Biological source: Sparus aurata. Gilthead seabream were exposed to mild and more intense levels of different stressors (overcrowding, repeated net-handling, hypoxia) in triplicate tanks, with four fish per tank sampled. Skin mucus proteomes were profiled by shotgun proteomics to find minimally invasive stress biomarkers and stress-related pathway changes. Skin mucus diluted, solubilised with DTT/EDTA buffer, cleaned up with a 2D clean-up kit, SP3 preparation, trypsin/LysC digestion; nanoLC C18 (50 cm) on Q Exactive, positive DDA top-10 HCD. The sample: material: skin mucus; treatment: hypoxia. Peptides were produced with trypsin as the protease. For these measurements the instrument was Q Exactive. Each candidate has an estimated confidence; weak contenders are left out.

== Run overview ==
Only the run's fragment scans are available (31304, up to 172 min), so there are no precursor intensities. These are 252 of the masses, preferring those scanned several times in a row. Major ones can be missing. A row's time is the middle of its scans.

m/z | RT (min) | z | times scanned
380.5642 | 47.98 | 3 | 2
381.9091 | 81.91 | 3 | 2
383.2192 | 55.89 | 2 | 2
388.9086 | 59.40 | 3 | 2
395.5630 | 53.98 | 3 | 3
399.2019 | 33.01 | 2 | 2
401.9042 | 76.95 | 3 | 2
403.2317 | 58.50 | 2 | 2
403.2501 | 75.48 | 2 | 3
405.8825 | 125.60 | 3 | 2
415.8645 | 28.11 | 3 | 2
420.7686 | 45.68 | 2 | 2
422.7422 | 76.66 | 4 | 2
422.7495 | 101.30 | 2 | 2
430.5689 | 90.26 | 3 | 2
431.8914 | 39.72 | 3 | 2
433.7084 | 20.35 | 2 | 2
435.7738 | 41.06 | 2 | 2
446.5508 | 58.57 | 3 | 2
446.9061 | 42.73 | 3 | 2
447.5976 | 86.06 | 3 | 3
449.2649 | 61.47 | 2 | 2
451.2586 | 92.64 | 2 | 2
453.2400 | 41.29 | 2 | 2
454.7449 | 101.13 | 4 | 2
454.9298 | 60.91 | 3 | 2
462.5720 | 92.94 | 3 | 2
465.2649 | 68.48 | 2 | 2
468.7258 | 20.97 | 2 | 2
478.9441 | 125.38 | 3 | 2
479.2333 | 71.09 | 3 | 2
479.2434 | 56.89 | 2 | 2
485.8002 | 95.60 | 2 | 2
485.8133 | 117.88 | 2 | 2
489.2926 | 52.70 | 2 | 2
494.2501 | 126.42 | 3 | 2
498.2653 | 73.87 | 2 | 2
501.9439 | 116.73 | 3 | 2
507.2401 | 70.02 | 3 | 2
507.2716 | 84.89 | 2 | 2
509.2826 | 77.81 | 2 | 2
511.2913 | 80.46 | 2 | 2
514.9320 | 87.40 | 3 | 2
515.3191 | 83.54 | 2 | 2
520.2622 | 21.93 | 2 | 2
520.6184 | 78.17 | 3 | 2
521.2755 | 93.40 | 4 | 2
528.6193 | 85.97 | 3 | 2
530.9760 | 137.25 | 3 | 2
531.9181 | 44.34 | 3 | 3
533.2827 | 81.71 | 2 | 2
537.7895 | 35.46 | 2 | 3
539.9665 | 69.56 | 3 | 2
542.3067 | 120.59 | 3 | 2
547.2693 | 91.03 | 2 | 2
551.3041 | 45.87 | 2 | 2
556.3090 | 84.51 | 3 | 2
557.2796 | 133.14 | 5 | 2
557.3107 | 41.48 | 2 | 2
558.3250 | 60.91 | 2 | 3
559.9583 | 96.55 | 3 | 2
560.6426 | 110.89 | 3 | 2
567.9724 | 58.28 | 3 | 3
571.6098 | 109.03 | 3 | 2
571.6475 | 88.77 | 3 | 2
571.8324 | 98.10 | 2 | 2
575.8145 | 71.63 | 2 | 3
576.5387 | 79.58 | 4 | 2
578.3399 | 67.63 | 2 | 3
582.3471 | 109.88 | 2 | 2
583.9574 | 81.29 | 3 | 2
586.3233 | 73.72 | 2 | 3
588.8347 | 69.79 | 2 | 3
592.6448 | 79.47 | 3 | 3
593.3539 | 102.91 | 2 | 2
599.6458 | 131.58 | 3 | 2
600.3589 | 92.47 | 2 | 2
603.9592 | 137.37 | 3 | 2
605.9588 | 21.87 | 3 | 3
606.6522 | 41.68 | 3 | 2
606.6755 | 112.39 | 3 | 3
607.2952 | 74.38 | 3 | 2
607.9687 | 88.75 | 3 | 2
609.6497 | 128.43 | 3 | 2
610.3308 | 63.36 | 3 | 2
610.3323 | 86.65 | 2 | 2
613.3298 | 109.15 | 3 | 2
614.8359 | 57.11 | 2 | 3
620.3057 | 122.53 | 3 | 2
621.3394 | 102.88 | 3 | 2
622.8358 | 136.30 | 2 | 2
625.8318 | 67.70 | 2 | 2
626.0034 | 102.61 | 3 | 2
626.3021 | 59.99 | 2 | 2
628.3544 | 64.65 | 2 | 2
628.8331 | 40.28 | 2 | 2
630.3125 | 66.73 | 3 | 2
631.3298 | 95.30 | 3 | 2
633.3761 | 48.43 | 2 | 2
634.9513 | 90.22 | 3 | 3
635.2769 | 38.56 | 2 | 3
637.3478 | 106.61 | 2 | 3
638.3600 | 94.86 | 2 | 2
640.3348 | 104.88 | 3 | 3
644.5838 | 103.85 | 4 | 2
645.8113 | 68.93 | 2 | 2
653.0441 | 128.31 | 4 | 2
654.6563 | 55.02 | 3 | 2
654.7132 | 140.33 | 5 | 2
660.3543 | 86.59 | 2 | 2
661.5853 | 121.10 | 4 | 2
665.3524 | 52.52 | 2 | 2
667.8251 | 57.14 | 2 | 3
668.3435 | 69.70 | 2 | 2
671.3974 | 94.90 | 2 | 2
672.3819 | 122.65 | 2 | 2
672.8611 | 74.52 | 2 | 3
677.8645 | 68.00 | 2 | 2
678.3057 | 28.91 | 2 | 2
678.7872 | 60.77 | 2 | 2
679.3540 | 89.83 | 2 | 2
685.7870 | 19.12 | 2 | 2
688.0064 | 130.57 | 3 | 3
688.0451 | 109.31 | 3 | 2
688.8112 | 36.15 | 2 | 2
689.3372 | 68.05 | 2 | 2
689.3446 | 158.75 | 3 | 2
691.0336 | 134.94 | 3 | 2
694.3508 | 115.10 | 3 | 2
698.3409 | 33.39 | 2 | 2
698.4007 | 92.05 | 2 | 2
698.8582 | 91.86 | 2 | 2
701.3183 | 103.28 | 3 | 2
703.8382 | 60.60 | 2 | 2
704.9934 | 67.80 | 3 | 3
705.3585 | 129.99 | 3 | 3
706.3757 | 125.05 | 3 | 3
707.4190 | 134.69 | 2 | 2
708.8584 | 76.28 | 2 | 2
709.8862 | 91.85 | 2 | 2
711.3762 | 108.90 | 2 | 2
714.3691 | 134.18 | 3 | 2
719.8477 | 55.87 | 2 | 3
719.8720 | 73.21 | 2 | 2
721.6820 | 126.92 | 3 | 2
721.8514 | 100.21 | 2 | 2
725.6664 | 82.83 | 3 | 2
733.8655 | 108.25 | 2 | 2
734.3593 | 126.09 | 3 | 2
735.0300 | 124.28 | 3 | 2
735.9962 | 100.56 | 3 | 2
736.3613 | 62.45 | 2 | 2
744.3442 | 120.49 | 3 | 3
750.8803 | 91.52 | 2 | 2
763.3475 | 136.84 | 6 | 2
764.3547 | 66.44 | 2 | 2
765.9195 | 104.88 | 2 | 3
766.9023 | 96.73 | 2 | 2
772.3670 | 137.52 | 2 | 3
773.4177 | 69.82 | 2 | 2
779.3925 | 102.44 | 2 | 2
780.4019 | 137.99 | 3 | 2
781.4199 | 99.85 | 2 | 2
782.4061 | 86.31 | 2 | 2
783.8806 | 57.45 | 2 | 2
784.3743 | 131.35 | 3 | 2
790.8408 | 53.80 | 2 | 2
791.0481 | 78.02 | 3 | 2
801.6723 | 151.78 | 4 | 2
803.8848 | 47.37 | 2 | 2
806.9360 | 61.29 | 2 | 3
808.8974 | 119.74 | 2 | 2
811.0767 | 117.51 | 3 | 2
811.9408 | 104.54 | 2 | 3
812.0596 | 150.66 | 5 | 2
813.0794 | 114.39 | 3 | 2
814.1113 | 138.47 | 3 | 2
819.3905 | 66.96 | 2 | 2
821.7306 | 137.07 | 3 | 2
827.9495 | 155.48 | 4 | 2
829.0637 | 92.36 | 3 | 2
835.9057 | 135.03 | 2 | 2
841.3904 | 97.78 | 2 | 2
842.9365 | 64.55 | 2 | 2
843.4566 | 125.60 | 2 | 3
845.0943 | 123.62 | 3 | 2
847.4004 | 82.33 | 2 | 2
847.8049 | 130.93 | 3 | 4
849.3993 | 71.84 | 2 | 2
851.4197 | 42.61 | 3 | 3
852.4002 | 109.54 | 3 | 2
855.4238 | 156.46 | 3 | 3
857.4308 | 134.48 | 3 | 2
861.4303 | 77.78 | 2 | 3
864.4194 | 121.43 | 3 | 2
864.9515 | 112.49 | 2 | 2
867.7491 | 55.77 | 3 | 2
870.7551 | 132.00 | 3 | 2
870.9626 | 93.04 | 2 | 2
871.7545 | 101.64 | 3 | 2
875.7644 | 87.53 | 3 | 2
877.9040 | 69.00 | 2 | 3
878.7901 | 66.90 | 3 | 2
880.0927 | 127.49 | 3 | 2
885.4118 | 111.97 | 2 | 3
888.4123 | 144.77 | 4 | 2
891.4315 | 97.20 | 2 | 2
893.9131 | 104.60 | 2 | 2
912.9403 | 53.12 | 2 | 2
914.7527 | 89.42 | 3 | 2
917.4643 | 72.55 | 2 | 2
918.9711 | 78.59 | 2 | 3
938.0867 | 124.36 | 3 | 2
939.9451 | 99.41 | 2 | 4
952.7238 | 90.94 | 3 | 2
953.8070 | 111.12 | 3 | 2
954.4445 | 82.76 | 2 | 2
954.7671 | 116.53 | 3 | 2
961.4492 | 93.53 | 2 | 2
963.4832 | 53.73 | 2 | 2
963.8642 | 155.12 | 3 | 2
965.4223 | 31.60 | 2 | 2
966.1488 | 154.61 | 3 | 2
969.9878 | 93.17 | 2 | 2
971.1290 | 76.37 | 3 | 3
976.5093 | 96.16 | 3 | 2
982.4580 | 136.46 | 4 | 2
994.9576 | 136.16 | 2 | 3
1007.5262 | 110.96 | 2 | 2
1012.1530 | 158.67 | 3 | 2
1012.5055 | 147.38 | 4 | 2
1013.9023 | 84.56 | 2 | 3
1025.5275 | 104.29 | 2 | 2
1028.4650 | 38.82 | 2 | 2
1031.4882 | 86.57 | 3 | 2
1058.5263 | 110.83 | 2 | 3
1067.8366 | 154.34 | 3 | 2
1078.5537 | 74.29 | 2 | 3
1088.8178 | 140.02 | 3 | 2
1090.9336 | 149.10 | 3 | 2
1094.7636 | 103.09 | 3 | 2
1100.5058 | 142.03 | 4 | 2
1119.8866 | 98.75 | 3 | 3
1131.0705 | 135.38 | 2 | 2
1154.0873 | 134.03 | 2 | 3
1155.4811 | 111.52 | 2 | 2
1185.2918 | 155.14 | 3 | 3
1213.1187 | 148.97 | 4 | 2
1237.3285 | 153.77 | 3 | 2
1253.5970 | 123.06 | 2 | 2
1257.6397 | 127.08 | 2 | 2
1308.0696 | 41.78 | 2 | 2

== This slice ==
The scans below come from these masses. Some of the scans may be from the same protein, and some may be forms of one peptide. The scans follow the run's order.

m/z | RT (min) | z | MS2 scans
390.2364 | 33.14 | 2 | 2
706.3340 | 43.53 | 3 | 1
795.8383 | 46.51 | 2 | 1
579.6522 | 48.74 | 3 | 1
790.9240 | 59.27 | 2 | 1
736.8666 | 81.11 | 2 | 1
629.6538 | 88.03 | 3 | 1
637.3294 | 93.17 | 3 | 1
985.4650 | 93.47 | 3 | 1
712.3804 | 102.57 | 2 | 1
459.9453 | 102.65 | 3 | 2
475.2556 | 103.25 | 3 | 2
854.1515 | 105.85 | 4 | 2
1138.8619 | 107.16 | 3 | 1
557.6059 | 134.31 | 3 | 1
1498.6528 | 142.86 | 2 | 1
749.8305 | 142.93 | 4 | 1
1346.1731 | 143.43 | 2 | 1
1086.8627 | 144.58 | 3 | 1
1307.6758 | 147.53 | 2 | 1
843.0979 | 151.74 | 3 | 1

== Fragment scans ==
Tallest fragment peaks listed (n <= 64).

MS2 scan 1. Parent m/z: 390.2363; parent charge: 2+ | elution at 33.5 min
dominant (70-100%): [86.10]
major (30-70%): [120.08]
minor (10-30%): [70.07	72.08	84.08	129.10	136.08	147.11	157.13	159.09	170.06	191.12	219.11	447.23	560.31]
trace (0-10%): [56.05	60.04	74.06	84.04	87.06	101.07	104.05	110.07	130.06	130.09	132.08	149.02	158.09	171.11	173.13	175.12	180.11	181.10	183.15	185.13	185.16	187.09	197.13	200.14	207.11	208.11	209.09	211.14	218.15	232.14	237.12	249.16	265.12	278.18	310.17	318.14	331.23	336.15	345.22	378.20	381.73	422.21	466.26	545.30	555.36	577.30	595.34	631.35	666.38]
Labelled peaks: 147.11 = y1, 218.15 = y2, 331.23 = y3, 595.34 = y5, 666.38 = y6, 185.13 = b2, 129.10 = y1-18, 130.09 = y1-17, 200.14 = y2-18, 157.13 = a2, 318.14 = int ATY-18, 336.15 = int ATY, 378.20 = int TYL, 74.06 = immonium T, 84.08 = immonium K-17, 86.10 = immonium L/I, 136.08 = immonium Y
Call: LATYLAK
Estimated confidence: secure, 98%
Close rivals: none in contention
Protein: Keratin, type I cytoskeletal 13-like (LOC115575999, A0A671WD09) (or a close relative)

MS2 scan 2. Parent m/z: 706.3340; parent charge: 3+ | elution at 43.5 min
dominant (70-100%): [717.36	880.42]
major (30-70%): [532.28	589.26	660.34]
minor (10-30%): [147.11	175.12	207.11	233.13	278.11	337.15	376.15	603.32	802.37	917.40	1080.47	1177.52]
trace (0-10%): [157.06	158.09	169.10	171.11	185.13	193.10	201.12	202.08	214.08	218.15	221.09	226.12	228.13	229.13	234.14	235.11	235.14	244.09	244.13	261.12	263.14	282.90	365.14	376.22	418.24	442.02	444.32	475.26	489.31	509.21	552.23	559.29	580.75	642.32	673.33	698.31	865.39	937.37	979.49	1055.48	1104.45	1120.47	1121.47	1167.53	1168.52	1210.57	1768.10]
Labelled peaks: nothing assigned
Call: unassigned

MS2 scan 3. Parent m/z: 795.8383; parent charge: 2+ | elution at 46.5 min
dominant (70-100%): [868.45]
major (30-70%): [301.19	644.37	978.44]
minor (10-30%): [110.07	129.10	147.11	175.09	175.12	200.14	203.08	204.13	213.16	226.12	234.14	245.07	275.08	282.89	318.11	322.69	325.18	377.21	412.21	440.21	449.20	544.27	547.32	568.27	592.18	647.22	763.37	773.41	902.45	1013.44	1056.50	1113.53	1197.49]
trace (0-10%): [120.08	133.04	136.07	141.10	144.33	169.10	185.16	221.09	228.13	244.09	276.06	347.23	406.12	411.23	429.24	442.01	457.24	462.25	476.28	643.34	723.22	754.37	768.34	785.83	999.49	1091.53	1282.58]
Labelled peaks: 147.11 = y1, 204.13 = y2, 301.19 = y3, 429.24 = y4, 544.27 = y5, 643.34 = y6, 868.45 = y8, 999.49 = y9, 1056.50 = y10, 1113.53 = y11, 203.08 = b2, 318.11 = b3, 592.18 = b6, 723.22 = b7, 129.10 = y1-18, 411.23 = y4-18, 412.21 = y4-17, 754.37 = y7-17, 175.09 = a2, 275.08 = int C(cam)GG, 325.18 = int PQV, 406.12 = int C(cam)GGM, 440.21 = int PQVD, 568.27 = int PQVDQ, 133.04 = immonium C(cam)
Call: MADC(cam)GGMPQVDQPGK
Estimated confidence: secure, 99%
Close rivals: none in contention
Protein: N-myc downstream regulated 1a (NDRG1, A0A671YEM3)

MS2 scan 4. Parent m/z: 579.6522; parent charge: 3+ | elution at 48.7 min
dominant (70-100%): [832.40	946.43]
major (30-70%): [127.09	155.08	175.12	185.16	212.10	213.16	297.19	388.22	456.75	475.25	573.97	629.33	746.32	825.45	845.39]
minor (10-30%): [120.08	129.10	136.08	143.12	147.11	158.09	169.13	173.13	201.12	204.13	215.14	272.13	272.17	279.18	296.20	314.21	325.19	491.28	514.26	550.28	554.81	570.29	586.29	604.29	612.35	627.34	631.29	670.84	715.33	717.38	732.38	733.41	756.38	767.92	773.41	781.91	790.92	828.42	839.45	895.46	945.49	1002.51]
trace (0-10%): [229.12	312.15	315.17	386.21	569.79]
Labelled peaks: 175.12 = y1, 629.33 = y6, 315.17 = y6^2+, 825.45 = y8, 491.28 = y9^2+, 612.35 = y11^2+, 733.41 = y13^2+, 790.92 = y14^2+, 272.13 = b2, 514.26 = b4, 627.34 = b5, 756.38 = b6, 456.75 = b7^2+, 554.81 = b9^2+, 732.38 = b13^2+, 781.91 = b14^2+, 158.09 = y1-17, 895.46 = b7-17, 573.97 = p-17^3+
Call: RDLEIERPVPGSNVR
Estimated confidence: secure, 99%
Close rivals: none in contention
Protein: N-myc downstream regulated 1a (NDRG1, A0A671YEM3)
Looks chimeric with: GPGIDIESPSGK, charge 2, m/z 578.80; its peaks: 147.11 = y1, 155.08 = b2, 204.13 = y2, 212.10 = b3, 325.19 = b4, 388.22 = y4, 475.25 = y5, 604.29 = y6, 717.38 = y7, 832.40 = y8, 945.49 = y9, 1002.51 = y10

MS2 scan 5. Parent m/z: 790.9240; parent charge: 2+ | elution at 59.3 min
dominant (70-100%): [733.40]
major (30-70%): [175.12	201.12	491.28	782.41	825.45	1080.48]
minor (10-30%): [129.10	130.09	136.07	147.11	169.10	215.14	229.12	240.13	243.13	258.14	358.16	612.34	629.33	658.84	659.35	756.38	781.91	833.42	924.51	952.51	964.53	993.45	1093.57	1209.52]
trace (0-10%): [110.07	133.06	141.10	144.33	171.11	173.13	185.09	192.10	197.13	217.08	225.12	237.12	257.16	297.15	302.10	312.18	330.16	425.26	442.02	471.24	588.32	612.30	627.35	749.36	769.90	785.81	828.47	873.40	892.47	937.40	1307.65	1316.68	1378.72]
Relative to scan 4, this peptide measures about 156.10 Da lighter. The peaks in common include that scan's y1, y6, y8, y9^2+, y11^2+ and y13^2+. Shifted by that mass: scan 4's b4 to 358.16 (b3 here), b5 to 471.24 (b4 here).
Labelled peaks: 175.12 = y1, 629.33 = y6, 825.45 = y8, 491.28 = y9^2+, 612.34 = y11^2+, 733.40 = y13^2+, 229.12 = b2, 358.16 = b3, 471.24 = b4, 756.38 = b6, 952.51 = b8, 1307.65 = b12, 257.16 = y2-17, 612.30 = y6-17, 964.53 = y9-17, 1093.57 = y10-17, 201.12 = a2, 330.16 = a3, 924.51 = a8, 781.91 = p-18^2+, 782.41 = p-17^2+, 197.13 = int PV, 215.14 = int LE-28, 225.12 = int LE-18, 243.13 = int LE
Call: DLEIERPVPGSNVR
Estimated confidence: secure, 99%
Close rivals: none in contention
Protein: N-myc downstream regulated 1a (NDRG1, A0A671YEM3)

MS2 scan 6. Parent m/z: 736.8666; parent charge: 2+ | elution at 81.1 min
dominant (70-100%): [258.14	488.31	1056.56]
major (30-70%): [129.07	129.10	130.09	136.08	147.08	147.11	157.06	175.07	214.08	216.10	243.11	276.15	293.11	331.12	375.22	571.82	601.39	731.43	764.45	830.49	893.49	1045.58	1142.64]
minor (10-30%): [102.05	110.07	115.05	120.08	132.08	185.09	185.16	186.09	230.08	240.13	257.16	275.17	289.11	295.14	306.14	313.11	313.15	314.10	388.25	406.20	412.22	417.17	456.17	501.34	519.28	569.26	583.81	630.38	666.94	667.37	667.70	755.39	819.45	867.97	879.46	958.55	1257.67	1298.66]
Labelled peaks: 147.11 = y1, 276.15 = y2, 375.22 = y3, 488.31 = y4, 601.39 = y5, 764.45 = y6, 893.49 = y7, 1056.56 = y8, 1298.66 = y11, 175.07 = b2, 289.11 = b4, 417.17 = b5, 129.10 = y1-18, 130.09 = y1-17, 258.14 = y2-18, 583.81 = y9-18^2+, 157.06 = b2-18, 214.08 = b3-18, 147.08 = a2, 115.05 = int GG, 186.09 = int GQ, 243.11 = int GGQ, 293.11 = int YE, 406.20 = int EYI, 456.17 = int YEY, 519.28 = int EYIL, 569.26 = int YEYI, 102.05 = immonium E, 136.08 = immonium Y
Call: SSGGQYEYILVEK
Estimated confidence: secure, 99%
Close rivals: none in contention
Protein: Enoyl-CoA hydratase, mitochondrial (ECH, M9P050)

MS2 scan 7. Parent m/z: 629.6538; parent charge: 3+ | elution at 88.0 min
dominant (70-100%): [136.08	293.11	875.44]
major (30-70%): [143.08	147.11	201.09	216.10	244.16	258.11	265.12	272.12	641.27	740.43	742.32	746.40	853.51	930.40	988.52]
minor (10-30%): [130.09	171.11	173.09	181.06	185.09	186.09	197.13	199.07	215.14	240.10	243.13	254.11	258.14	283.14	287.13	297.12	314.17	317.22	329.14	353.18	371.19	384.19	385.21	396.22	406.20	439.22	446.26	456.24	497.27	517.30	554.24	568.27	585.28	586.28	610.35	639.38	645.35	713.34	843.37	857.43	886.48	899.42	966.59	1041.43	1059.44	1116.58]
Labelled peaks: 147.11 = y1, 317.22 = y3, 446.26 = y4, 517.30 = y5, 645.35 = y6, 746.40 = y7, 875.44 = y8, 988.52 = y9, 1116.58 = y10, 216.10 = b2, 287.13 = b3, 586.28 = b6, 899.42 = b9, 130.09 = y1-17, 857.43 = y8-18, 199.07 = b2-17, 568.27 = b6-18, 240.10 = int AEG-18, 258.11 = int AEG, 329.14 = int QAE, 353.18 = int QLE-18, 371.19 = int QLE
Call: SQAEGLGQQLETQAEGIK
Estimated confidence: secure, 99%
Close rivals: none in contention
Protein: Apolipoprotein Eb (apoeb, A0A2R2UKZ3)
Looks chimeric with: AAEIAEQLESTTSDYEK, charge 3, m/z 628.96; its peaks: 143.08 = b2, 272.12 = b3, 385.21 = b4, 439.22 = y3, 456.24 = b5, 554.24 = y4, 585.28 = b6, 641.27 = y5, 713.34 = b7, 742.32 = y6, 843.37 = y7, 930.40 = y8, 1059.44 = y9

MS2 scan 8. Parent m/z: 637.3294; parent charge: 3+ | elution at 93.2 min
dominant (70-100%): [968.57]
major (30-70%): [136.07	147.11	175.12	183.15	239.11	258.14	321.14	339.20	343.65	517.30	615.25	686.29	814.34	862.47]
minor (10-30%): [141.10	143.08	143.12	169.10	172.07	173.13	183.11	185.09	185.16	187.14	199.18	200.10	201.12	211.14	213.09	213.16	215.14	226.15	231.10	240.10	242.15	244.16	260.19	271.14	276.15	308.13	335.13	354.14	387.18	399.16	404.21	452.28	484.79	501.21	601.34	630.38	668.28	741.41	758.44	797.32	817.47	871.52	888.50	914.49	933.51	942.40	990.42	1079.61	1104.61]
Labelled peaks: 147.11 = y1, 276.15 = y2, 404.21 = y3, 517.30 = y4, 630.38 = y5, 758.44 = y6, 871.52 = y7, 968.57 = y8, 484.79 = y8^2+, 239.11 = b2, 354.14 = b3, 501.21 = b4, 615.25 = b5, 308.13 = b5^2+, 686.29 = b6, 343.65 = b6^2+, 814.34 = b7, 942.40 = b8, 258.14 = y2-18, 387.18 = y3-17, 741.41 = y6-17, 1079.61 = y9-17, 668.28 = b6-18, 335.13 = b6-17^2+, 797.32 = b7-17, 399.16 = b7-17^2+, 183.15 = int PL-28, 200.10 = int AQ, 211.14 = int PL, 242.15 = int LQ, 339.20 = int QPL, 452.28 = int PLQI
Call: THDFNAQQPLQILQEK
Estimated confidence: secure, 99%
Close rivals: none in contention
Protein: Si:ch73-252i11.1 (si:ch73-252i11.1, A0A671YIQ2)

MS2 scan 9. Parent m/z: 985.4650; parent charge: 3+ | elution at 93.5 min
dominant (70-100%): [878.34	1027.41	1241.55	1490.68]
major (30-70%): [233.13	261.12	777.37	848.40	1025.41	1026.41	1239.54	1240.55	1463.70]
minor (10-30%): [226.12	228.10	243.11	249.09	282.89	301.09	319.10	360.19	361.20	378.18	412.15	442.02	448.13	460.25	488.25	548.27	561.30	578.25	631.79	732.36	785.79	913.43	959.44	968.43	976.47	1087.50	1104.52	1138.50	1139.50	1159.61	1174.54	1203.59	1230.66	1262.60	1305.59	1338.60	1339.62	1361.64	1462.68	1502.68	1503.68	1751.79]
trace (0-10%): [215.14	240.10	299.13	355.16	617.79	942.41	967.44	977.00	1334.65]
Labelled peaks: 460.25 = y4, 561.30 = y5, 777.37 = y7, 848.40 = y8, 976.47 = y9, 1104.52 = y10, 1203.59 = y11, 1463.70 = y13, 732.36 = y13^2+, 578.25 = b5, 631.79 = b11^2+, 1361.64 = b12, 1490.68 = b13, 959.44 = y9-17, 1087.50 = y10-17, 299.13 = b3-18, 1462.68 = a13, 360.19 = int PYV, 488.25 = int PYVQ
Call: TSQNFEAAREQVEPYVQQASETANQK via the M+1 peak
Estimated confidence: probable, 90%
Close rivals: none in contention
Protein: Apolipoprotein Eb (apoeb, A0A2R2UKZ3)

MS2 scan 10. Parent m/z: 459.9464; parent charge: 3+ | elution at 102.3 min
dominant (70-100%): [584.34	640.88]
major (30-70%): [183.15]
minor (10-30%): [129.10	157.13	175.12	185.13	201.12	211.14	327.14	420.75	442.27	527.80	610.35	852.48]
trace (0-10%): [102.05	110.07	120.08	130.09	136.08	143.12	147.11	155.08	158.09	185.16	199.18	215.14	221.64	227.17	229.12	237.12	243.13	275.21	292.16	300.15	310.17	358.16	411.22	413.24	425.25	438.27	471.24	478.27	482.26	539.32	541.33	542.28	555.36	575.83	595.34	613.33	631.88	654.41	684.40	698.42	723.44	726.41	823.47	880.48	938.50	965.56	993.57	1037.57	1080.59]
Labelled peaks: 175.12 = y1, 442.27 = y4, 221.64 = y4^2+, 555.36 = y5, 684.40 = y6, 420.75 = y7^2+, 478.27 = y8^2+, 527.80 = y9^2+, 584.34 = y10^2+, 640.88 = y11^2+, 211.14 = b2, 823.47 = b7, 158.09 = y1-17, 425.25 = y4-17, 938.50 = y8-17, 1037.57 = y9-17, 575.83 = y10-17^2+, 631.88 = y11-18^2+, 183.15 = a2, 155.08 = int PG, 199.18 = int LL-28, 215.14 = int EL-28, 227.17 = int LL, 243.13 = int EL, 102.05 = immonium E
Call: PLLVDRELPGLR
Estimated confidence: secure, 99%
Close rivals: none in contention
Protein: N-myc downstream regulated 1a (NDRG1, A0A671YEM3)

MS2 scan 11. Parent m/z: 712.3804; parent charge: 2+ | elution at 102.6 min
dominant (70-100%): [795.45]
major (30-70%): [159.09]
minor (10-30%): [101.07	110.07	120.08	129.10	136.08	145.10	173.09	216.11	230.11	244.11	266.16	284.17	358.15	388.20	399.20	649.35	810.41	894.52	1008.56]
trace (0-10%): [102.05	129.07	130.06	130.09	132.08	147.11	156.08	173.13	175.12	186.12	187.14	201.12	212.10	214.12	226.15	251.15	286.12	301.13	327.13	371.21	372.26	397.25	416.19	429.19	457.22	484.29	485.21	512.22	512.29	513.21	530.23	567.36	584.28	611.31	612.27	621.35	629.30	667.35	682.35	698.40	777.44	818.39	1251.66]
Labelled peaks: 147.11 = y1, 284.17 = y2, 397.25 = y3, 567.36 = y5, 698.40 = y6, 795.45 = y7, 894.52 = y8, 1008.56 = y9, 1251.66 = y11, 173.09 = b2, 230.11 = b3, 416.19 = b4, 530.23 = b5, 629.30 = b6, 129.10 = y1-18, 130.09 = y1-17, 266.16 = y2-18, 212.10 = b3-18, 512.22 = b5-18, 513.21 = b5-17, 612.27 = b6-17, 145.10 = a2, 388.20 = a4, 101.07 = int AG-28, 129.07 = int AG, 186.12 = int NV-28, 214.12 = int NV, 216.11 = int GW-28, 244.11 = int GW, 251.15 = int IH, 286.12 = int PMG, 301.13 = int WN, 358.15 = int GWN, 399.20 = int PMGL, 429.19 = int AGWN, 457.22 = int GWNV, 512.29 = int PMGLI, 649.35 = int PMGLIH, 110.07 = immonium H, 159.09 = immonium W
Call: TAGWNVPMGLIHK
Estimated confidence: secure, 99%
Close rivals: none in contention
Protein: Serotransferrin (Tf, F2YLA1)
Looks chimeric with: ERVPEAQLGQPNDYGLFLSDEDPKK, charge 4, m/z 712.11; its peaks: 372.26 = y3, 611.31 = b5, 682.35 = b6, 810.41 = b7, 818.39 = y7

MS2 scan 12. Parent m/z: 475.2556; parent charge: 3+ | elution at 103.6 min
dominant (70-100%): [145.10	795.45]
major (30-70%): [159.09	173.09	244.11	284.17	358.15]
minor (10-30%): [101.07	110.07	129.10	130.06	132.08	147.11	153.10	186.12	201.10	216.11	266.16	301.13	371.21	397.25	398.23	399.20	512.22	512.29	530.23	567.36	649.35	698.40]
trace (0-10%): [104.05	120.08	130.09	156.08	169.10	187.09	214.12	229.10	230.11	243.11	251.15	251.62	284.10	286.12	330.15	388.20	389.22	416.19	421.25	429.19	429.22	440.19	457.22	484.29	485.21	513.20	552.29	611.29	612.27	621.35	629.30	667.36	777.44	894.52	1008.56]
Same neutral mass as scan 11, at another charge. Recurring here: scan 11's y1, y2, y3, y5, y6, y7, y8 and y9.
Labelled peaks: 147.11 = y1, 284.17 = y2, 397.25 = y3, 567.36 = y5, 698.40 = y6, 795.45 = y7, 398.23 = y7^2+, 894.52 = y8, 1008.56 = y9, 173.09 = b2, 230.11 = b3, 416.19 = b4, 530.23 = b5, 629.30 = b6, 129.10 = y1-18, 130.09 = y1-17, 266.16 = y2-18, 512.22 = b5-18, 513.20 = b5-17, 611.29 = b6-18, 612.27 = b6-17, 145.10 = a2, 388.20 = a4, 186.12 = int NV-28, 201.10 = int PM-28, 214.12 = int NV, 216.11 = int GW-28, 229.10 = int PM, 244.11 = int GW, 251.15 = int IH, 286.12 = int PMG, 301.13 = int WN, 358.15 = int GWN, 399.20 = int PMGL, 421.25 = int GLIH, 429.19 = int AGWN, 457.22 = int GWNV, 512.29 = int PMGLI, 649.35 = int PMGLIH, 104.05 = immonium M, 110.07 = immonium H, 159.09 = immonium W
Call: TAGWNVPMGLIHK
Estimated confidence: secure, 99%
Close rivals: none in contention
Protein: Serotransferrin (Tf, F2YLA1)

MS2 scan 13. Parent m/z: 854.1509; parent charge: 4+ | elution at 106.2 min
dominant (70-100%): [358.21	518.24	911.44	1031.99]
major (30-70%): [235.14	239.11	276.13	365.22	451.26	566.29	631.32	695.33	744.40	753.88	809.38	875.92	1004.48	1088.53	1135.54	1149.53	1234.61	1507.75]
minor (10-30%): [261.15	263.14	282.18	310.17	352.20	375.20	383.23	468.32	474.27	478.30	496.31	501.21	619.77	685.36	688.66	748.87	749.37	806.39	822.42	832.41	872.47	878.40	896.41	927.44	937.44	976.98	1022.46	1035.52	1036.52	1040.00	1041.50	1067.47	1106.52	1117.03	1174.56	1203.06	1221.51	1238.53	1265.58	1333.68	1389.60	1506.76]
Labelled peaks: 261.15 = y2, 358.21 = y3, 518.24 = y4, 631.32 = y5, 744.40 = y6, 872.47 = y7, 1035.52 = y8, 1265.58 = y10, 832.41 = y14^2+, 875.92 = y15^2+, 911.44 = y16^2+, 1004.48 = y17^2+, 1040.00 = y18^2+, 1088.53 = y19^2+, 1117.03 = y20^2+, 239.11 = b2, 352.20 = b3, 451.26 = b4, 566.29 = b5, 695.33 = b6, 809.38 = b7, 896.41 = b8, 1067.47 = b10, 1238.53 = b12, 619.77 = b12^2+, 501.21 = y4-17, 878.40 = b8-18, 1221.51 = b12-17, 1389.60 = b14-17, 1036.52 = y8 M+1
Call: HTIVDENSNGNGPAWASGVNKDDYQLIC(cam)PNK
Estimated confidence: secure, 99%
Close rivals: none in contention
Protein: Serotransferrin (Tf, F2YLA1)

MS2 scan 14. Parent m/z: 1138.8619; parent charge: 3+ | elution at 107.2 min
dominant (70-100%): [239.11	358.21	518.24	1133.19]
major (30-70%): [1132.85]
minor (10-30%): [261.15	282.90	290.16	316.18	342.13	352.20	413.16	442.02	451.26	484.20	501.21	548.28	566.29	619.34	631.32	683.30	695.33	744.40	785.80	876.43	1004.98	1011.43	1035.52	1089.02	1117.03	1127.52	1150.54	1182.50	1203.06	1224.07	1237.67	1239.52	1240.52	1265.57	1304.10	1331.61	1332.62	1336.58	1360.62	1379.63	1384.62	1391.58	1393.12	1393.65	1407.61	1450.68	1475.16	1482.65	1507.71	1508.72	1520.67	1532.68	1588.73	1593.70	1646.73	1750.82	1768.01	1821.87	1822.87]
Compared with scan 13, the neutral mass is about 0.99 Da heavier. Shared peaks include that scan's y2, y3, y4, y5, y6, y8, y10 and y20^2+. Shifted by that mass: that scan's b12 to 1239.52.
Labelled peaks: 261.15 = y2, 358.21 = y3, 518.24 = y4, 631.32 = y5, 744.40 = y6, 1035.52 = y8, 1150.54 = y9, 1265.57 = y10, 1507.71 = y12, 1750.82 = y15, 1821.87 = y16, 1117.03 = y20^2+, 1360.62 = y25^2+, 1482.65 = y27^2+, 1588.73 = y29^2+, 239.11 = b2, 352.20 = b3, 451.26 = b4, 566.29 = b5, 695.33 = b6, 1011.43 = b9, 1182.50 = b11, 1239.52 = b12, 1336.58 = b13, 1407.61 = b14, 1593.70 = b15, 501.21 = y4-17, 548.28 = b5-18, 1520.67 = b28-17^2+, 1132.85 = p-18^3+, 1133.19 = p-17^3+, 1240.52 = b12 M+1, 1508.72 = y12 M+1, 1822.87 = y16 M+1
Call: HTIVDENSN(deam)GNGPAWASGVNKDDYQLIC(cam)PNK
Estimated confidence: uncertain, 55%
Close rivals: HTIVDENSNGN(deam)GPAWASGVNKDDYQLIC(cam)PNK (uncertain, 40%)
These differ only in where the modification sits.
Protein: Serotransferrin (Tf, F2YLA1)

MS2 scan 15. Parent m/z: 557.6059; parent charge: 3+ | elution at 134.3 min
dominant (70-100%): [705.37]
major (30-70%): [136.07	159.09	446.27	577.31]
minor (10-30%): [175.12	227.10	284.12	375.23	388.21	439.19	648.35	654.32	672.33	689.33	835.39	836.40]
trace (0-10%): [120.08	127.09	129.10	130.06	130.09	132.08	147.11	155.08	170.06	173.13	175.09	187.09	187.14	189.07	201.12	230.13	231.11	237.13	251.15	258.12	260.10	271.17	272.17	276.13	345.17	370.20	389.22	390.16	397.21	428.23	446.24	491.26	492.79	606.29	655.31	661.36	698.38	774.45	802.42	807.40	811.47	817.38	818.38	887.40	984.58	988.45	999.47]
Labelled peaks: 175.12 = y1, 375.23 = y3, 446.27 = y4, 577.31 = y5, 648.35 = y6, 705.37 = y7, 836.40 = y8, 999.47 = y9, 276.13 = b2, 389.22 = b3, 446.24 = b4, 672.33 = b6, 835.39 = b7, 271.17 = y2-17, 689.33 = y13-18^2+, 258.12 = b2-18, 428.23 = b4-18, 654.32 = b6-18, 655.31 = b6-17, 817.38 = b7-18, 807.40 = a7, 127.09 = int GP-28, 155.08 = int GP, 173.13 = int SL-28, 189.07 = int MG, 201.12 = int SL, 227.10 = int PE, 260.10 = int MGA, 284.12 = int GPE, 390.16 = int PEY, 397.21 = int LGPE, 120.08 = immonium F, 136.07 = immonium Y
Call: QFLGPEYMGAMASLR
Estimated confidence: secure, 99%
Close rivals: none in contention
Protein: Serotransferrin (Tf, F2YLA1)

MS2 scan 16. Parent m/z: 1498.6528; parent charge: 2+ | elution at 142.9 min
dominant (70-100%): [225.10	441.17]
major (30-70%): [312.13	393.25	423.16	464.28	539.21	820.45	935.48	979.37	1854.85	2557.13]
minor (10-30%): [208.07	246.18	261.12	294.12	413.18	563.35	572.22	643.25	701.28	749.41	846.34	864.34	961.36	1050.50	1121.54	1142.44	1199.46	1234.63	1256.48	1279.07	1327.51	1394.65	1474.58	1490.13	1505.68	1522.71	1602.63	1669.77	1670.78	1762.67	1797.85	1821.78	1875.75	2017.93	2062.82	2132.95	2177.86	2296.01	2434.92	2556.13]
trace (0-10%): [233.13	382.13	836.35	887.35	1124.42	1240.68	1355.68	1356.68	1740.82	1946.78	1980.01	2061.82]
Labelled peaks: 246.18 = y2, 393.25 = y3, 464.28 = y4, 563.35 = y5, 749.41 = y7, 820.45 = y8, 935.48 = y9, 1050.50 = y10, 1121.54 = y11, 1234.63 = y12, 1394.65 = y13, 1522.71 = y14, 1669.77 = y15, 1740.82 = y16, 1797.85 = y17, 1854.85 = y18, 2017.93 = y19, 2132.95 = y20, 2296.01 = y21, 2556.13 = y23, 225.10 = b2, 312.13 = b3, 441.17 = b4, 701.28 = b6, 864.34 = b7, 979.37 = b8, 1142.44 = b9, 1199.46 = b10, 1256.48 = b11, 1327.51 = b12, 1474.58 = b13, 1602.63 = b14, 1762.67 = b15, 1875.75 = b16, 1946.78 = b17, 2061.82 = b18, 1505.68 = y14-17, 294.12 = b3-18, 423.16 = b4-18, 846.34 = b7-18, 961.36 = b8-18, 1124.42 = b9-18, 413.18 = a4, 836.35 = a7, 1490.13 = p-17^2+, 233.13 = int PY-28, 261.12 = int PY, 539.21 = int PYYD, 1670.78 = y15 M+1, 2062.82 = b18 M+1, 2557.13 = y23 M+1
Call: SHSEPYYDYGGAFQC(cam)LADDAGEVAFVK
Estimated confidence: secure, 99%
Close rivals: none in contention
Protein: Serotransferrin (Tf, F2YLA1)

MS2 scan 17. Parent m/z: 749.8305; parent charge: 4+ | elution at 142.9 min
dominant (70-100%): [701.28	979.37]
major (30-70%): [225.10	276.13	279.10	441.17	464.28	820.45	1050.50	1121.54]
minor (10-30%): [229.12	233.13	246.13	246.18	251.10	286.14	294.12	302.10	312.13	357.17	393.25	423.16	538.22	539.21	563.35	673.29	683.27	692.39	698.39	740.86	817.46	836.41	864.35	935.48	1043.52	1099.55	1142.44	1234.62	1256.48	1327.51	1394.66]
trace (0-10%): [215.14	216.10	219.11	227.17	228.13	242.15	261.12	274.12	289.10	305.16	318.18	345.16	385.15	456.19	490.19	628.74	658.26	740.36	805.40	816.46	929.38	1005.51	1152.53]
Same neutral mass as scan 16, at another charge and at about the same time. The peaks in common include that scan's y4, y5, y8, y9, y10, y11, y12 and y13.
Labelled peaks: 246.18 = y2, 393.25 = y3, 464.28 = y4, 563.35 = y5, 692.39 = y6, 820.45 = y8, 935.48 = y9, 1050.50 = y10, 1121.54 = y11, 1234.62 = y12, 1394.66 = y13, 225.10 = b2, 312.13 = b3, 441.17 = b4, 538.22 = b5, 701.28 = b6, 864.35 = b7, 979.37 = b8, 490.19 = b8^2+, 1142.44 = b9, 1256.48 = b11, 628.74 = b11^2+, 1327.51 = b12, 294.12 = b3-18, 423.16 = b4-18, 683.27 = b6-18, 673.29 = a6, 219.11 = int AF, 229.12 = int EV, 233.13 = int PY-28, 246.13 = int C(cam)L-28, 251.10 = int YD-28, 261.12 = int PY, 274.12 = int C(cam)L, 276.13 = int FQ, 279.10 = int YD, 286.14 = int GEV, 289.10 = int QC(cam), 302.10 = int ADD, 318.18 = int VAF, 345.16 = int C(cam)LA, 357.17 = int AGEV, 539.21 = int PYYD
Call: SHSEPYYDYGGAFQC(cam)LADDAGEVAFVK
Estimated confidence: secure, 99%
Close rivals: none in contention
Protein: Serotransferrin (Tf, F2YLA1)

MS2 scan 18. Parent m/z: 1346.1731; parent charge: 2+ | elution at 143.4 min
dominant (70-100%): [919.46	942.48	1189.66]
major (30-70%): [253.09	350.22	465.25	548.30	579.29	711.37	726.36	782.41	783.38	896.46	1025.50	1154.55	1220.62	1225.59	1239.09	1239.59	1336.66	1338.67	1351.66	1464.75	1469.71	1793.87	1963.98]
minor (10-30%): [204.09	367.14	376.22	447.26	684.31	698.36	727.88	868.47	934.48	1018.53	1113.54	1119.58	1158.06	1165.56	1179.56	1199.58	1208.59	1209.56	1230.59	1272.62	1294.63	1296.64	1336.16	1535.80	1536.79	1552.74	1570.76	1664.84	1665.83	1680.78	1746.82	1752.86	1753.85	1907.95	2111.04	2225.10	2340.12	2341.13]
Labelled peaks: 942.48 = y7, 1199.58 = b10-18, 2340.12 = b20-17, 2341.13 = b20-17 M+1
Call: QQNRQDM(ox)KTAGPQHLFLFLSC(cam)R
Estimated confidence: outside chance, 30%
Close rivals: VFFFLIPPC(cam)SVVEEEAVEEEPPK (outside chance, 20%)
Different peptides fit this precursor.

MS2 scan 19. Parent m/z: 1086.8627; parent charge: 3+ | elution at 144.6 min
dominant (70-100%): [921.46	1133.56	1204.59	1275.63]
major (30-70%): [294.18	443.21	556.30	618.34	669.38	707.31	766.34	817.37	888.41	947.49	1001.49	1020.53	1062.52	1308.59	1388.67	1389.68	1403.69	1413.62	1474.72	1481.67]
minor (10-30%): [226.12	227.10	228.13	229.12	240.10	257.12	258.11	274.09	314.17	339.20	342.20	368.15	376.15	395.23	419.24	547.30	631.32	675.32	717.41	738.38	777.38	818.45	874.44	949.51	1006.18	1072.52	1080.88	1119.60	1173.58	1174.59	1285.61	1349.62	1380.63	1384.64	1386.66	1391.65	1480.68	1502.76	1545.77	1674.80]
Labelled peaks: 419.24 = y3, 547.30 = y4, 618.34 = y5, 717.41 = y6, 818.45 = y7, 947.49 = y8, 1062.52 = y9, 1133.56 = y10, 1204.59 = y11, 1275.63 = y12, 1403.69 = y13, 1474.72 = y14, 1545.77 = y15, 1674.80 = y16, 817.37 = b7, 888.41 = b8, 1001.49 = b9, 1072.52 = b10, 1386.66 = y13-17, 226.12 = b2-18, 227.10 = b2-17, 240.10 = int QE-18, 257.12 = int QQ, 258.11 = int QE
Call: DKEEMALALAQQQQEAAQAAADETVAQMIR
Estimated confidence: secure, 99%
Close rivals: none in contention
Protein: Nuclear transcription factor Y subunit (NFYA, A0A671TII9)

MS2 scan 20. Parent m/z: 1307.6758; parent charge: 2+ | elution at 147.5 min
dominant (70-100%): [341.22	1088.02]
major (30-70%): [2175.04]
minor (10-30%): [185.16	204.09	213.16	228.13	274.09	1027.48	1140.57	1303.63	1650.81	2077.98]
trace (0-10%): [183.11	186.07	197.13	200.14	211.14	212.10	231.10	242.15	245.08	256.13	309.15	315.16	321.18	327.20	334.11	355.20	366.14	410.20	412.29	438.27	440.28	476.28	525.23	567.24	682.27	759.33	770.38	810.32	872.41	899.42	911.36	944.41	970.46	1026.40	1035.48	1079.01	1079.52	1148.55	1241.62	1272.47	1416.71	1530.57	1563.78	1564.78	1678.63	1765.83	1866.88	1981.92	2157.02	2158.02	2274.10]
Labelled peaks: 476.28 = y4, 770.38 = y6, 899.42 = y7, 970.46 = y8, 1027.48 = y9, 1140.57 = y10, 1303.63 = y11, 1416.71 = y12, 1563.78 = y13, 1650.81 = y14, 1765.83 = y15, 1866.88 = y16, 2077.98 = y18, 2175.04 = y19, 1088.02 = y19^2+, 2274.10 = y20, 213.16 = b2, 341.22 = b3, 440.28 = b4, 2157.02 = y19-18, 2158.02 = y19-17, 1079.01 = y19-18^2+, 185.16 = a2, 412.29 = a4, 197.13 = int VP, 200.14 = int VQ-28, 212.10 = int PN, 228.13 = int VQ, 242.15 = int LGA, 309.15 = int PPN, 327.20 = int VQV, 410.20 = int PPNT, 525.23 = int PPNTD, 1079.52 = y19-18^2+ M+1, 1564.78 = y13 M+1
Call: LVQVPPNTDSFLYLGAEYMTTVR
Estimated confidence: probable, 90%
Close rivals: none in contention
Protein: Serotransferrin (Tf, F2YLA1)

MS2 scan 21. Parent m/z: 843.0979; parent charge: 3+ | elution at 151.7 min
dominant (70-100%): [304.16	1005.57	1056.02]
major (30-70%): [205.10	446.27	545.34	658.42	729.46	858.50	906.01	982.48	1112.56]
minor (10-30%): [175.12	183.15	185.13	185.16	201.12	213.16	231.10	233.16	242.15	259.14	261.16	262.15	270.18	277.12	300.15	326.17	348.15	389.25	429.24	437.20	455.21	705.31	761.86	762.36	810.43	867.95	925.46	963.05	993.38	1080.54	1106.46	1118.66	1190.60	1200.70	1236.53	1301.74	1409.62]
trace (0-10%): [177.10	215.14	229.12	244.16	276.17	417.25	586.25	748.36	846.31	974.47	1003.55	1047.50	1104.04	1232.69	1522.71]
Labelled peaks: 175.12 = y1, 389.25 = y3, 446.27 = y4, 545.34 = y5, 658.42 = y6, 729.46 = y7, 858.50 = y8, 1005.57 = y9, 1118.66 = y10, 1232.69 = y11, 810.43 = y14^2+, 867.95 = y15^2+, 925.46 = y16^2+, 982.48 = y17^2+, 1056.02 = y18^2+, 1112.56 = y19^2+, 1190.60 = y21^2+, 205.10 = b2, 304.16 = b3, 417.25 = b4, 1409.62 = b12, 705.31 = b12^2+, 1522.71 = b13, 761.86 = b13^2+, 429.24 = y4-17, 1104.04 = y19-17^2+, 177.10 = a2, 276.17 = a3, 185.13 = int AL, 185.16 = int VL-28, 213.16 = int VL, 215.14 = int TL, 233.16 = int LF-28, 261.16 = int LF, 270.18 = int GVL, 277.12 = int FE, 348.15 = int FEA, 762.36 = b13^2+ M+1
Call: FGVLFNDDRC(cam)ANIFEALVGTLR
Estimated confidence: secure, 99%
Close rivals: none in contention
Protein: Costars family protein ABRACL (ABRACL, A0A671VU70)

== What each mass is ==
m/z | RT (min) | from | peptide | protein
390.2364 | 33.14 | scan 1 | LATYLAK | Keratin, type I cytoskeletal 13-like (A0A671WD09) (or a close relative)
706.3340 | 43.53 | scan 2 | unlabelled | -
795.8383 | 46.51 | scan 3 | MADC(cam)GGMPQVDQPGK | NDRG1
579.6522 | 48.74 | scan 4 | RDLEIERPVPGSNVR | NDRG1
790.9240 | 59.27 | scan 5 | DLEIERPVPGSNVR | NDRG1
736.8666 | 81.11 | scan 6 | SSGGQYEYILVEK | ECH
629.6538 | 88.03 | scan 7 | SQAEGLGQQLETQAEGIK | apoeb
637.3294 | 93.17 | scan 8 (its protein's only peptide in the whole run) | THDFNAQQPLQILQEK | si:ch73-252i11.1 (rests on one peptide)
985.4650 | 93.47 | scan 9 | TSQNFEAAREQVEPYVQQASETANQK via the M+1 peak | apoeb
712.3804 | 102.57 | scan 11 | TAGWNVPMGLIHK | Serotransferrin (F2YLA1)
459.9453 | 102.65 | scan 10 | PLLVDRELPGLR | NDRG1
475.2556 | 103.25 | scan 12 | TAGWNVPMGLIHK | Serotransferrin (F2YLA1)
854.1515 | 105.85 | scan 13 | HTIVDENSNGNGPAWASGVNKDDYQLIC(cam)PNK | Serotransferrin (F2YLA1)
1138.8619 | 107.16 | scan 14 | HTIVDENSN(deam)GNGPAWASGVNKDDYQLIC(cam)PNK (site uncertain) | Serotransferrin (F2YLA1)
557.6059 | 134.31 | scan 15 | QFLGPEYMGAMASLR | Serotransferrin (F2YLA1)
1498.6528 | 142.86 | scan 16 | SHSEPYYDYGGAFQC(cam)LADDAGEVAFVK | Serotransferrin (F2YLA1)
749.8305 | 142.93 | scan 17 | SHSEPYYDYGGAFQC(cam)LADDAGEVAFVK | Serotransferrin (F2YLA1)
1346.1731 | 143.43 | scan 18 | QQNRQDM(ox)KTAGPQHLFLFLSC(cam)R (only a guess) | -
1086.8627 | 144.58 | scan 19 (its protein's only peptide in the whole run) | DKEEMALALAQQQQEAAQAAADETVAQMIR | NFYA (rests on one peptide)
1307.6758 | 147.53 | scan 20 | LVQVPPNTDSFLYLGAEYMTTVR | Serotransferrin (F2YLA1)
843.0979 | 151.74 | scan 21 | FGVLFNDDRC(cam)ANIFEALVGTLR | ABRACL

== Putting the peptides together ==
- Scans 3, 4, 5 and 10: 4 peptides of N-myc downstream regulated 1a (NDRG1, A0A671YEM3). These scans cover residues 10-21, 232-246 and 283-297 of its 397 residues.
- Scans 7 and 9: 2 peptides of Apolipoprotein Eb (apoeb, A0A2R2UKZ3). These scans cover residues 175-200 and 210-227 of its 276 residues.
- Scans 11, 12, 13, 14, 15, 16, 17 and 20: 5 peptides of Serotransferrin (Tf, F2YLA1). These scans cover residues 192-218, 303-325, 459-471, 543-573 and 655-669 of its 691 residues.